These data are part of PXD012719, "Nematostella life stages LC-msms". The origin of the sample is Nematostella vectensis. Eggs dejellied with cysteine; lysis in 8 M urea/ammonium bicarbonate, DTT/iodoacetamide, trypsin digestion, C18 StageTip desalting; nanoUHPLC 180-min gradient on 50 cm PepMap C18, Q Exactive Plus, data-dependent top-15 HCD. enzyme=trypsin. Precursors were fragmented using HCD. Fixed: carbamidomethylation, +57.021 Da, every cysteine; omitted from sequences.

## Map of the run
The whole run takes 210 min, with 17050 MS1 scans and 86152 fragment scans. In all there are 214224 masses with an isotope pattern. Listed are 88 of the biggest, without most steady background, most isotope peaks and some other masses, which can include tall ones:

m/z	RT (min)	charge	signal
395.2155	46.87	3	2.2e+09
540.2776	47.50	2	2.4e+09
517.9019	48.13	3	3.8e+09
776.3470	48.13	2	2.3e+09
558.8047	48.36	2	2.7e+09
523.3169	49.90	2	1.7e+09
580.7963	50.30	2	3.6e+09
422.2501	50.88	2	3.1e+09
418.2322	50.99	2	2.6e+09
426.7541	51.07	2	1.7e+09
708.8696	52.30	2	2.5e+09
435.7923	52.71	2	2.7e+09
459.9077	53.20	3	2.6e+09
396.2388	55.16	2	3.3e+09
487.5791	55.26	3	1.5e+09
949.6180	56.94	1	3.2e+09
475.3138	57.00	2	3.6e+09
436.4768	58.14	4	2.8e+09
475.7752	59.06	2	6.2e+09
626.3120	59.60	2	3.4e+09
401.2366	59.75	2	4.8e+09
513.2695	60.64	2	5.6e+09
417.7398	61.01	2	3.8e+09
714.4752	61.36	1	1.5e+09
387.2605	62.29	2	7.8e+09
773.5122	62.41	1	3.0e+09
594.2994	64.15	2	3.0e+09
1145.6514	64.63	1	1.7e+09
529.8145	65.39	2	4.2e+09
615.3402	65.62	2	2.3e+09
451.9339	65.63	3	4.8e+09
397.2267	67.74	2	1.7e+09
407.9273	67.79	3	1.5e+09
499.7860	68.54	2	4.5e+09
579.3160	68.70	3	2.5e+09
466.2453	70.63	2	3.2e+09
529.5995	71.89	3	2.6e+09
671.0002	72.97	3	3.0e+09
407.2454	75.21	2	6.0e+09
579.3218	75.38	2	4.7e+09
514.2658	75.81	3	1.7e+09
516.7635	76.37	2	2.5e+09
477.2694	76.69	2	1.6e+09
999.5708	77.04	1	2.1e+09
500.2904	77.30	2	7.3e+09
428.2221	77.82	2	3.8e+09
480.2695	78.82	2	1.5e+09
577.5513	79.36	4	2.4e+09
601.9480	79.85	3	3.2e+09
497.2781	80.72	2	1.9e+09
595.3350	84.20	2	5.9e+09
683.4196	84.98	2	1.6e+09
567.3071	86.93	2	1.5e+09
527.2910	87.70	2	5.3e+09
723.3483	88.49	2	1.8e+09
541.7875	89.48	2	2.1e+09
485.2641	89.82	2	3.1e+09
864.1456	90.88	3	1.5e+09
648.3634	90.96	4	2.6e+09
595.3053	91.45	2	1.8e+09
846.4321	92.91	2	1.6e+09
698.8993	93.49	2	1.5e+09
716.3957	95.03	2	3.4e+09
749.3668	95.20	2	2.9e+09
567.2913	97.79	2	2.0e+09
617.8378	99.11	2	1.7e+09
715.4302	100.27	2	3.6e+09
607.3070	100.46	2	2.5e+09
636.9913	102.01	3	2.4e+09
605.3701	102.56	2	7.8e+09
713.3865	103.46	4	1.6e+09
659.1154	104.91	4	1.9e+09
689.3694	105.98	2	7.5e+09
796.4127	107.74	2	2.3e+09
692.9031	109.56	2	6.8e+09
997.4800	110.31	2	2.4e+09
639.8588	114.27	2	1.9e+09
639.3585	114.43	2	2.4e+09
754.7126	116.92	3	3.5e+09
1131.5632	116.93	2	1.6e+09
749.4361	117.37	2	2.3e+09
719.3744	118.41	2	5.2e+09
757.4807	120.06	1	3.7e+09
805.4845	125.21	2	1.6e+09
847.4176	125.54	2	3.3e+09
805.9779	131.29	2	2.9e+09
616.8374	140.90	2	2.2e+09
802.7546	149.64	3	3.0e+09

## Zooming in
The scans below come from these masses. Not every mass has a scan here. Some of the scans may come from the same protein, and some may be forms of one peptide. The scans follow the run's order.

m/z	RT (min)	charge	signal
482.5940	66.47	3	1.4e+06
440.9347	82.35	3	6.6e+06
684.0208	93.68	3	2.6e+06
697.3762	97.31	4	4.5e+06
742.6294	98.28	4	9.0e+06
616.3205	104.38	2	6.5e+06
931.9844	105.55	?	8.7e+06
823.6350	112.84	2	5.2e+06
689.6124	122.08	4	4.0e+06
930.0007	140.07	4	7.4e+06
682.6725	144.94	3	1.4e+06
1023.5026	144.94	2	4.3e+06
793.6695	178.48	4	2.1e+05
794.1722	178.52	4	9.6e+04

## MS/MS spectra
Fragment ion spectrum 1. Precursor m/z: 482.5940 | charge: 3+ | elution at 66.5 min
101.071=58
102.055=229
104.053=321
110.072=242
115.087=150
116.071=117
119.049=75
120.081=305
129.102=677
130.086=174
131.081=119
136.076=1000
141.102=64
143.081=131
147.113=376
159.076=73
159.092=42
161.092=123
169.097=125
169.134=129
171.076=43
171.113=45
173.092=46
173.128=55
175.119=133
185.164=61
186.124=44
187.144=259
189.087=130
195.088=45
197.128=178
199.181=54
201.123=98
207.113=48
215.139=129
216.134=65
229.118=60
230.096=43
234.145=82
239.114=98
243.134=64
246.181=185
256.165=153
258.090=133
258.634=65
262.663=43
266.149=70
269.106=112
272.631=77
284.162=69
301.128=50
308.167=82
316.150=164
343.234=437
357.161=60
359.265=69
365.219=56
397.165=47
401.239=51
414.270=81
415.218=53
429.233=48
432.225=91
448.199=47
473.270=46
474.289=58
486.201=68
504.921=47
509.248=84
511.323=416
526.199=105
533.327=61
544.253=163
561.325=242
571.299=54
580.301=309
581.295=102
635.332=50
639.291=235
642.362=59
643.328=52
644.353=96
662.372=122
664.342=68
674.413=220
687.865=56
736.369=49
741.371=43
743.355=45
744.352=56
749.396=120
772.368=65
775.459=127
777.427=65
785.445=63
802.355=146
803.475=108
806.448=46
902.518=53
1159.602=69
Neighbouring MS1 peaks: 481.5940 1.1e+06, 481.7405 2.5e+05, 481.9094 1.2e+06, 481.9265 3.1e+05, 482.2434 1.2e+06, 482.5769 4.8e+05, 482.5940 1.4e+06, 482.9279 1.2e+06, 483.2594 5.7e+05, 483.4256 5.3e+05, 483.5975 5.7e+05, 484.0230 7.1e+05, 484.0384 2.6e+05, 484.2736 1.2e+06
Ion assignments:
ion	m/z
imm(E)	102.055
y1-H2O	129.102
y1-NH3	130.086
a2	131.081
y1	147.113
b2	159.076
y2	246.181
b5 2+	272.631
int ISD	316.150
int PCV	357.161
y3	359.265
int SDIV	415.218
int VEIS	429.233
y4	474.289
int PCVE	486.201
b5	544.253
y5	561.325
y10-H2O 2+	571.299
y10 2+	580.301
b6	643.328
y11 2+	644.353
y6	674.413
y12 2+	687.865
b7	772.368
y7-H2O	785.445
y8	902.518
y10	1159.602
Best candidate: ASKPCVEISDIVK (confident)

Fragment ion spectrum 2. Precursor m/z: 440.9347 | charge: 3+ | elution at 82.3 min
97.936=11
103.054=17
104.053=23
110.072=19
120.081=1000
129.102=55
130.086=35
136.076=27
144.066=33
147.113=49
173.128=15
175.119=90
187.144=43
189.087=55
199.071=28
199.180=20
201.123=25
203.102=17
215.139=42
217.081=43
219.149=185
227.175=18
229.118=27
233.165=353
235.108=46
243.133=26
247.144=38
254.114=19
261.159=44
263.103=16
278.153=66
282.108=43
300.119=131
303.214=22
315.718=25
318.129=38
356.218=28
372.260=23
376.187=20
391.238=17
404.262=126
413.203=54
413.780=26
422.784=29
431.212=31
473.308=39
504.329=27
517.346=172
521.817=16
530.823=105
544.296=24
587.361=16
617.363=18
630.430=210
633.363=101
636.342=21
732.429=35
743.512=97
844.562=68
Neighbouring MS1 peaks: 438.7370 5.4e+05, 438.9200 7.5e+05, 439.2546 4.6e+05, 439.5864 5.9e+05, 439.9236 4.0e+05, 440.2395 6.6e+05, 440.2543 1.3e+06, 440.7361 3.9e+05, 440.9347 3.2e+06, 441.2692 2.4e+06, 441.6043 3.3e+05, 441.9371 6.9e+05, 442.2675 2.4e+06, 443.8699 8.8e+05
Ion assignments:
ion	m/z
imm(F)	120.081
y1	175.119
int TL-CO	187.144
int DT-CO	189.087
int DT-H2O	199.071
int LL-CO	199.180
int ID-CO	201.123
int TT	203.102
int TL	215.139
int DT	217.081
int LL	227.175
int ID	229.118
a2	233.165
b2	261.159
int DTT-H2O	300.119
y2	303.214
y5 2+	315.718
int DTT	318.129
y6 2+	372.260
b3	376.187
y3	404.262
y7-H2O 2+	413.780
y7 2+	422.784
int IDTT	431.212
y8 2+	473.308
y4	517.346
y9-H2O 2+	521.817
y9 2+	530.823
y10 2+	587.361
y5	630.430
y6	743.512
y7	844.562
Best candidate: FIDTTLLITKR (confident)

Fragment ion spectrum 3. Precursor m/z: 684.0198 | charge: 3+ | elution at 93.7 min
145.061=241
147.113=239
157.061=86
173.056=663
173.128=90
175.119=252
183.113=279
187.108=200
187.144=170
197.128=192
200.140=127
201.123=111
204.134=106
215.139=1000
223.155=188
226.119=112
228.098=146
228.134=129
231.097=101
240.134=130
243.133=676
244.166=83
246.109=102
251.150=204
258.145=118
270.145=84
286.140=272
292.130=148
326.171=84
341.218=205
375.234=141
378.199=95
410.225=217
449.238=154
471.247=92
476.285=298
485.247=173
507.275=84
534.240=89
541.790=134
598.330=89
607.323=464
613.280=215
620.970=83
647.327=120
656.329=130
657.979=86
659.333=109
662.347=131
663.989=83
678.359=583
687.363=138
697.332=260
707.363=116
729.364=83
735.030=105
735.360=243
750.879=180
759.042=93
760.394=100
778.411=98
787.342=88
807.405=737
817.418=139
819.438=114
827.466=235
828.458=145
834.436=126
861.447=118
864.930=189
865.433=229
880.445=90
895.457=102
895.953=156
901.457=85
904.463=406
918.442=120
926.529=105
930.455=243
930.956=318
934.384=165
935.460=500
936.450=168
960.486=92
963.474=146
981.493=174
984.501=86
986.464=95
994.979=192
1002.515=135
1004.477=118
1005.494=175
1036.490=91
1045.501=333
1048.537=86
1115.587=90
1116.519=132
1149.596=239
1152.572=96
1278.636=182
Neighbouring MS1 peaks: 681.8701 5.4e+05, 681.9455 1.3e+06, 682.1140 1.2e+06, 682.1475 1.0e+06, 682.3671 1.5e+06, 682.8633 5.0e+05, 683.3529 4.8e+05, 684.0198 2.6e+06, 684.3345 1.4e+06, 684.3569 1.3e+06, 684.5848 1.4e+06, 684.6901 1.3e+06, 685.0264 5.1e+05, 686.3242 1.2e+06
Ion assignments:
ion	m/z
y1	175.119
a2	215.139
b2	243.133
y3	375.234
b7-NH3 2+	378.199
y4	476.285
y5	607.323
y6	678.359
y7	807.405
y14 2+	817.418
y16-H2O 2+	895.457
y16-NH3 2+	895.953
b8	901.457
y16 2+	904.463
y8-NH3	918.442
y8	935.460
y17-NH3 2+	960.486
b9-H2O	984.501
b9	1002.515
y9	1048.537
b10	1115.587
y10	1149.596
y11	1278.636
Best candidate: LESSLNKETLQEAMTSLR (confident)

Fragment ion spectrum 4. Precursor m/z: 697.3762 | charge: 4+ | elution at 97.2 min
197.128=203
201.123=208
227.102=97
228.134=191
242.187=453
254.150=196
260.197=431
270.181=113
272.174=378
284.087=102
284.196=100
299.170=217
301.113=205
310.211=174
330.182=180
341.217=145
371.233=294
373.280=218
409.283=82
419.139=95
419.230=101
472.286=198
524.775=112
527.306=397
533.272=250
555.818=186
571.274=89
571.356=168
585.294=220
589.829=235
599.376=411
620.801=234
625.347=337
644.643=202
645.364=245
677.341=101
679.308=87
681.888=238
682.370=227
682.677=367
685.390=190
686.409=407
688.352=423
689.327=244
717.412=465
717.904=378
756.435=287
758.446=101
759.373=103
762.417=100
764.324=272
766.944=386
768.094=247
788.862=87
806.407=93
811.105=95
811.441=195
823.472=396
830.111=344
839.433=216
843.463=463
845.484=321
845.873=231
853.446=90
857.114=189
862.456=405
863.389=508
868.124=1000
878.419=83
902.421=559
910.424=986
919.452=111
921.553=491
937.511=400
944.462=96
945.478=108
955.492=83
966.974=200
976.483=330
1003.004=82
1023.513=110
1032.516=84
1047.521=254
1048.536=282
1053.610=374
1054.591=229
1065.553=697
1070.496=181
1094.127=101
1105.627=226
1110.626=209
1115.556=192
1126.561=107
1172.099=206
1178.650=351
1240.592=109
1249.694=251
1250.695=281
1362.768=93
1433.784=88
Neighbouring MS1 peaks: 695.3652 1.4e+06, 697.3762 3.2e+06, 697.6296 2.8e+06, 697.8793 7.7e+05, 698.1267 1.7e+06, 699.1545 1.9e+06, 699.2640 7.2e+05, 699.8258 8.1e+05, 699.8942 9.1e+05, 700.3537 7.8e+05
Ion assignments:
ion	m/z
y2-H2O	242.187
y2	260.197
int LVA	284.196
b3	299.170
int NGE	301.113
int PVL	310.211
y3	373.280
int PVLV	409.283
y9-NH3 2+	524.775
b11 2+	571.274
y10 2+	589.829
y5	599.376
y11 2+	625.347
b13 2+	677.341
y12 2+	681.888
y6	686.409
y13 2+	717.412
y14 2+	766.944
y21 3+	768.094
y22 3+	811.105
y22 3+ isotope	811.441
y7	823.472
y23 3+	830.111
y24 3+	868.124
y17 2+	921.553
y8	937.511
y9-NH3	1048.536
y9	1065.553
y20 2+	1094.127
y10	1178.650
y11	1249.694
y11 isotope	1250.695
y12	1362.768
y13	1433.784
Best candidate: AINGEDGCKPVLVAIALQNHSPEILK (confident)

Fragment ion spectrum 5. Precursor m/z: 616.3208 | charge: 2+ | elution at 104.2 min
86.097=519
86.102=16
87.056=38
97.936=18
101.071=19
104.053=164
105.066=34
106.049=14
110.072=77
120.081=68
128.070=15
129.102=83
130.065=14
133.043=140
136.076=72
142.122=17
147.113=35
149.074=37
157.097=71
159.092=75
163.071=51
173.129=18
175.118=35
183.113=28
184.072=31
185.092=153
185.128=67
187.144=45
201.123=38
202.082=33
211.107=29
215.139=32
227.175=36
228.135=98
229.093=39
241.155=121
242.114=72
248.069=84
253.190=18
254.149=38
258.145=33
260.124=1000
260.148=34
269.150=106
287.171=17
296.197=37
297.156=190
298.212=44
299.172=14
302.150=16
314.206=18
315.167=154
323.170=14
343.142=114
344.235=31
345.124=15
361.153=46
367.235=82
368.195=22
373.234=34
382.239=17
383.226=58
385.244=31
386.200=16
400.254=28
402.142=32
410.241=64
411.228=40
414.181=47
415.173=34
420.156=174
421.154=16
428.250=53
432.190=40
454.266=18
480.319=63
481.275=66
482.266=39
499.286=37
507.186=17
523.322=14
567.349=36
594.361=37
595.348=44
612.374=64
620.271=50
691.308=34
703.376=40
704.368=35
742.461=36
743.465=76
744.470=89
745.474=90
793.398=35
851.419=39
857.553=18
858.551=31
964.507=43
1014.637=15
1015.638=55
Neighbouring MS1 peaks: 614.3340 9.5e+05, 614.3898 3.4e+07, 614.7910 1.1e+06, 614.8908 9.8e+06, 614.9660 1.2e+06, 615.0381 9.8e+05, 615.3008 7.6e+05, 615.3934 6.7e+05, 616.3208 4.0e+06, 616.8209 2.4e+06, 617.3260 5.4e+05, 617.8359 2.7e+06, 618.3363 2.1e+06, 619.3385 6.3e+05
Ion assignments:
ion	m/z
imm(L/I)	86.097
imm(N)	87.056
imm(C(cam))	133.043
int PS-CO	157.097
y2	163.071
int SI-CO	173.129
int SI-H2O	183.113
int NS-H2O	184.072
int PS	185.092
int LA	185.128
int SI	201.123
int NS	202.082
b2-NH3	211.107
int IL	227.175
b2	228.135
y3-H2O	242.114
int SC	248.069
y3	260.124
a3	287.171
int SIL-H2O	296.197
b3-H2O	297.156
int ILA	298.212
int SIL	314.206
b3	315.167
int LSC-H2O	343.142
int SCP	345.124
int LSC	361.153
int SILA	385.244
a4	400.254
y4-H2O	402.142
b4-H2O	410.241
b4-NH3	411.228
y4	420.156
b4	428.250
int ALSC	432.190
y5	507.186
b5-H2O	523.322
b6-H2O	594.361
b6-NH3	595.348
b6	612.374
y6	620.271
y7	691.308
Best candidate: LNSILALSCPSG (confident)

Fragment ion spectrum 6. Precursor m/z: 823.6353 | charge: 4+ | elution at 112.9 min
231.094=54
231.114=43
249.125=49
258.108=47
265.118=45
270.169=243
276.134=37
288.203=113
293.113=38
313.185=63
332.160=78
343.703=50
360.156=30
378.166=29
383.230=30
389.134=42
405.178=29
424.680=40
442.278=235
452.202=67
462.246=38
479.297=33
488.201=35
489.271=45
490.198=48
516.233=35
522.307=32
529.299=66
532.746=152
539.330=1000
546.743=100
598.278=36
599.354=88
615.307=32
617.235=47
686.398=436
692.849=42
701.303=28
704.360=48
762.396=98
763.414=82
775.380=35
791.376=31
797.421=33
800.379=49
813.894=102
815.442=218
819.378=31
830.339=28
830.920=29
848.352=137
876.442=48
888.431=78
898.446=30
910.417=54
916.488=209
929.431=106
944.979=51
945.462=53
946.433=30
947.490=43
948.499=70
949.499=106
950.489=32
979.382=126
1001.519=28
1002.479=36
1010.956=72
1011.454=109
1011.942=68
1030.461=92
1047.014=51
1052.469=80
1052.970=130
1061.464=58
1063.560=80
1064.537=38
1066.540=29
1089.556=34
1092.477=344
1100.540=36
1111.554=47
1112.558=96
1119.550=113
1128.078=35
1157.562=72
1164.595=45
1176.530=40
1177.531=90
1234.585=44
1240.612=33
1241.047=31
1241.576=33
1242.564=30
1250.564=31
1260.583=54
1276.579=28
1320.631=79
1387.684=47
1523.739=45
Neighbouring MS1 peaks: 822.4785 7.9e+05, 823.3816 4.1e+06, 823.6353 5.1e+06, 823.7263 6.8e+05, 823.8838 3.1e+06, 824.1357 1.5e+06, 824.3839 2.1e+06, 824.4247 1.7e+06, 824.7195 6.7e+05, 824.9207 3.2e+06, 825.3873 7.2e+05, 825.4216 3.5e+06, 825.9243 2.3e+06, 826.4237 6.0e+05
Ion assignments: none made
Best candidate: no reliable match

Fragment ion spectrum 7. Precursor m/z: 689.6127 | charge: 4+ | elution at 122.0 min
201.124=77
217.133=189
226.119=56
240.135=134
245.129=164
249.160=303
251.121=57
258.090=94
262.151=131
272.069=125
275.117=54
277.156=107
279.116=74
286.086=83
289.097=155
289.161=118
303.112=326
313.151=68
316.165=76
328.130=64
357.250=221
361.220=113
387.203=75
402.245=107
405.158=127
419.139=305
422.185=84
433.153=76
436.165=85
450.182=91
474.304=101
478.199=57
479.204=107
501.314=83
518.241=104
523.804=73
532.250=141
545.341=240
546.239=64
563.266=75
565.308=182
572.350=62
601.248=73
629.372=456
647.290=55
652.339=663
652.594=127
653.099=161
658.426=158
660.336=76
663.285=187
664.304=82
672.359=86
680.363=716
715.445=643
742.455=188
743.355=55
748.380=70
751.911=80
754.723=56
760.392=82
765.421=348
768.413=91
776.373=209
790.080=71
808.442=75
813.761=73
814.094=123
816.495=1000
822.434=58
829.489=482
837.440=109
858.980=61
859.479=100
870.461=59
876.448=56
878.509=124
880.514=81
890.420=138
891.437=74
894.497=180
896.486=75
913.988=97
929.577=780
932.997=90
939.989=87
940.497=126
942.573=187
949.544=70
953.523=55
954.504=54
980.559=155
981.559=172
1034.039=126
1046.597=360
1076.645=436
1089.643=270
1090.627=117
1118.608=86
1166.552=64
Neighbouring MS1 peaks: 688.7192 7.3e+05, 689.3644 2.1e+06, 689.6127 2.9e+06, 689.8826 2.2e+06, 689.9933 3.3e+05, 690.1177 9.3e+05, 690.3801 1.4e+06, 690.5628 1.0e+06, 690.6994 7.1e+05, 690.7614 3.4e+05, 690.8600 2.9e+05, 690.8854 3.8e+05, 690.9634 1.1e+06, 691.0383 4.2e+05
Ion assignments:
ion	m/z
a2	217.133
int PAA	240.135
b2	245.129
y2	289.161
b3	316.165
b4	387.203
y3	402.245
y9 2+	523.804
y4	565.308
y5	652.339
y23 4+	652.594
y6	765.421
y20 3+	790.080
y21 3+	813.761
y21 3+ isotope	814.094
y22 3+	837.440
y14 2+	859.479
y7	878.509
b9	890.420
y15 2+	932.997
y8	949.544
y17 2+	1034.039
y9	1046.597
Best candidate: FPAASTLSDFWDKNKPALLSYINR at M+1 (confident)

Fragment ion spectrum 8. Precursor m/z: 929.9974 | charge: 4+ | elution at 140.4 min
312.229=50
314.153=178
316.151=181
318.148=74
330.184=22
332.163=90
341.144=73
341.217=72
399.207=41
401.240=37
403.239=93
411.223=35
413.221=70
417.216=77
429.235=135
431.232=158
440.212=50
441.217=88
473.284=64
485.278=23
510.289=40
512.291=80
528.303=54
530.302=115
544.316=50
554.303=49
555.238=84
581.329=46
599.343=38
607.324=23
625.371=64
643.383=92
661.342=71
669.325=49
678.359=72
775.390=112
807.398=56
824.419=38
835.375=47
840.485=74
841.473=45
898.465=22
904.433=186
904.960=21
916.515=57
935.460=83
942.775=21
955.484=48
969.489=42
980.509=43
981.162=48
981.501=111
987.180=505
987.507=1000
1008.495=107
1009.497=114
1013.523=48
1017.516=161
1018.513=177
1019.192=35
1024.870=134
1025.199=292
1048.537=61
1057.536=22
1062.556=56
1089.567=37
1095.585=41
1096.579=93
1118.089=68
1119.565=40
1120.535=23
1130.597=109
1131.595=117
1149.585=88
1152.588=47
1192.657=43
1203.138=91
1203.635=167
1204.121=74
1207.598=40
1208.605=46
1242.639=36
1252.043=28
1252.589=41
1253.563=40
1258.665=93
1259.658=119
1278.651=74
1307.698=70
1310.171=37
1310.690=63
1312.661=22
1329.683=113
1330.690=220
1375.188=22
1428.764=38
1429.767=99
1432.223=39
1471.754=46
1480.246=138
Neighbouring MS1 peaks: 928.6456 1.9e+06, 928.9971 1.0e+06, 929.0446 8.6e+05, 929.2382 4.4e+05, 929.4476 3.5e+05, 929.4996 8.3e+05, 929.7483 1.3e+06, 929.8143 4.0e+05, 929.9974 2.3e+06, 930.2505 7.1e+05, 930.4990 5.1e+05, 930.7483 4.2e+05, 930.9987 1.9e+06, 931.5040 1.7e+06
Ion assignments:
ion	m/z
int VVL	312.229
b3-H2O	314.153
int SMV	318.148
int MVV	330.184
b3	332.163
int PNE	341.144
a4	403.239
b4-H2O	413.221
int SMVV	417.216
b4	431.232
int PNEV	440.212
b5-H2O	512.291
b5	530.302
int PNEVD	555.238
y5	607.324
b6-H2O	625.371
b6	643.383
y6-NH3	661.342
y6	678.359
y7	807.398
y8	935.460
y27 3+	987.180
y27 3+ isotope	987.507
y28 3+	1024.870
y28 3+ isotope	1025.199
y9	1048.537
y29 3+	1062.556
y19 2+	1089.567
y30 3+	1095.585
y20 2+	1118.089
y10-H2O	1131.595
y10	1149.585
y22 2+	1203.138
y22 2+ isotope	1203.635
y11	1278.651
y24 2+	1310.171
b12	1310.690
y27-NH3 2+	1471.754
y27 2+	1480.246
Best candidate: LSMVVLLPNEVDGLGKLESSLNKETLQEAMTSLR at M+2 (probable)

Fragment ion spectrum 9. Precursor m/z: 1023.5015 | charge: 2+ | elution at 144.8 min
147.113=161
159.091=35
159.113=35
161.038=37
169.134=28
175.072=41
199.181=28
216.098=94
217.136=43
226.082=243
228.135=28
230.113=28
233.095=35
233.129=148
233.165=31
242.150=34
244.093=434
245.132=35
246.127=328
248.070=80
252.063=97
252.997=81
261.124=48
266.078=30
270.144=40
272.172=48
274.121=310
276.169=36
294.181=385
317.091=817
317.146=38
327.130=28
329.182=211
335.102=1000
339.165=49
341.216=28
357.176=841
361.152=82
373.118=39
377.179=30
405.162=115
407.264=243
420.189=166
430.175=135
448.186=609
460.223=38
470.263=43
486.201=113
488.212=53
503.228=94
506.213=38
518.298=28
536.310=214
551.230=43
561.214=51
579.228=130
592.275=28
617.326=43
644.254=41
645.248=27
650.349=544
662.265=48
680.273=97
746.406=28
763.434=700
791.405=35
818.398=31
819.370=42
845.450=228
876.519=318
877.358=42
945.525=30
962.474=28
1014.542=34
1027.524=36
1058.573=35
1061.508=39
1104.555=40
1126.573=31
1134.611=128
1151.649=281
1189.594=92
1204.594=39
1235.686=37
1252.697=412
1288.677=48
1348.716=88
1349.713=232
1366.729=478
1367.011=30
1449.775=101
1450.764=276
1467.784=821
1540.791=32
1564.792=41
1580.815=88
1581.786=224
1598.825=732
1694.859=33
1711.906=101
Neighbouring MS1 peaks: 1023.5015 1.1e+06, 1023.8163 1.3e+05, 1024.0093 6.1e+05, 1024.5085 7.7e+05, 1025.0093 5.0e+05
Ion assignments:
ion	m/z
y1	147.113
b2	175.072
int TN	216.098
int IM-CO	217.136
int NE-H2O	226.082
int LN	228.135
int TQ	230.113
int MT	233.095
int NE	244.093
int IM	245.132
int CI-CO	246.127
int SC	248.070
int CI	274.121
y2-H2O	276.169
y2	294.181
b3-H2O	317.091
int TNT	317.146
b3	335.102
int LNE-H2O	339.165
int ILN	341.216
int LNE	357.176
int SCI	361.152
int TQF	377.179
int CIM	405.162
y3	407.264
a4	420.189
b4-H2O	430.175
b4	448.186
int IMTN	460.223
int ILNE	470.263
int CIMT	506.213
y4-H2O	518.298
y4	536.310
a5	551.230
b5-H2O	561.214
b5	579.228
y5	650.349
b6-H2O	662.265
b6	680.273
y6-NH3	746.406
y6	763.434
y13-NH3 2+	791.405
y7	876.519
b8-H2O	877.358
y9-NH3	1134.611
y9	1151.649
y10	1252.697
y11-H2O	1348.716
y11-NH3	1349.713
y11	1366.729
y12-H2O	1449.775
y12-NH3	1450.764
y12	1467.784
y13-H2O	1580.815
y13-NH3	1581.786
y13	1598.825
y14	1711.906
Best candidate: SSCIMTNTQFILNELFK (confident)

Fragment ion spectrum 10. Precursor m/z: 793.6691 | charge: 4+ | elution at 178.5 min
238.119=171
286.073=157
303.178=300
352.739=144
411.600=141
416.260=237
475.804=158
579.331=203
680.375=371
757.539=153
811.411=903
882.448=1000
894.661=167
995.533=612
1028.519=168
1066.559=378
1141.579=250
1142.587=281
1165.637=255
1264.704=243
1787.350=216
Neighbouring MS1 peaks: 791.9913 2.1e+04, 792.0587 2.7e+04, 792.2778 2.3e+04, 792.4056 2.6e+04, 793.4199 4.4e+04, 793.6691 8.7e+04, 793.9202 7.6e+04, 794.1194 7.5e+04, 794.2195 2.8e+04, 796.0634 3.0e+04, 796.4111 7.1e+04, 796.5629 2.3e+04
Ion assignments:
ion	m/z
y3	303.178
y4	416.260
y5	579.331
y6	680.375
y7	811.411
y8	882.448
y9	995.533
y10	1066.559
b11	1141.579
b11 isotope	1142.587
y11	1165.637
y12	1264.704
Best candidate: VLTAQDGQTNLFYSPASIVVALAMTYLGAR at M+1 (probable)

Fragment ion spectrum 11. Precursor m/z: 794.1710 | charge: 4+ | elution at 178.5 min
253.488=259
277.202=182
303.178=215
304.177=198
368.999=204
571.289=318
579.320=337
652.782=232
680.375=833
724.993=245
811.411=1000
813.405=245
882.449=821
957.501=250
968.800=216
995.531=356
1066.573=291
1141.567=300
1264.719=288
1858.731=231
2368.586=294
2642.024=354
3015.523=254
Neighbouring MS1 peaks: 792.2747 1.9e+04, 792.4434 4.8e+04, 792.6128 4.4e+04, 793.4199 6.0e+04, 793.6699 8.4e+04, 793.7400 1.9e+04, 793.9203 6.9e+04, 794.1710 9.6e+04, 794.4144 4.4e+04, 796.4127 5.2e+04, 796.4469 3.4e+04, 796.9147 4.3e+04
Ion assignments:
ion	m/z
y3	303.178
y5	579.320
y6	680.375
y7	811.411
b8	813.405
y8	882.449
y9	995.531
y10	1066.573
b11	1141.567
y12	1264.719
Best candidate: VLTAQDGQTNLFYSPASIVVALAMTYLGAR at M+3 (probable)

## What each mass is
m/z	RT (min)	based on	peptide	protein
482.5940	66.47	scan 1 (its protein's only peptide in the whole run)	ASKPCVEISDIVK	PDZ domain-containing protein (A7SA76) (rests on one peptide)
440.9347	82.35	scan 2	FIDTTLLITKR	Mitochondrial import inner membrane translocase subunit (A7RVQ3)
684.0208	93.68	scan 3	LESSLNKETLQEAMTSLR	Serpin domain-containing protein (A7S7S1)
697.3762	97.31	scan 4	AINGEDGCKPVLVAIALQNHSPEILK	psmg3
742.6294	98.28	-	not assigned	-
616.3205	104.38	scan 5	LNSILALSCPSG	Uncharacterized protein (A7SV43)
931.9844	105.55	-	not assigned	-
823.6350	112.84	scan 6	not assigned	-
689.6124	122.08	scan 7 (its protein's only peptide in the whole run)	FPAASTLSDFWDKNKPALLSYINR at M+1	Peptidase M14 domain-containing protein (A7SWF6) (rests on one peptide)
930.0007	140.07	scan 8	LSMVVLLPNEVDGLGKLESSLNKETLQEAMTSLR at M+2	Serpin domain-containing protein (A7S7S1)
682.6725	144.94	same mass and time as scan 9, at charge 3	SSCIMTNTQFILNELFK	arginine--tRNA ligase (A7S643)
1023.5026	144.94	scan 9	SSCIMTNTQFILNELFK	arginine--tRNA ligase (A7S643)
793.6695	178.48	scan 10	VLTAQDGQTNLFYSPASIVVALAMTYLGAR at M+1	Serpin domain-containing protein (A7S7S1)
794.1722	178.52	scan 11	VLTAQDGQTNLFYSPASIVVALAMTYLGAR at M+3	Serpin domain-containing protein (A7S7S1)

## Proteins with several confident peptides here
- Scans 3, 8, 10 and 11: 3 peptides of Serpin domain-containing protein (NEMVEDRAFT_v1g186693, A7S7S1). These scans cover residues 20-49 and 227-260 of its 380 residues.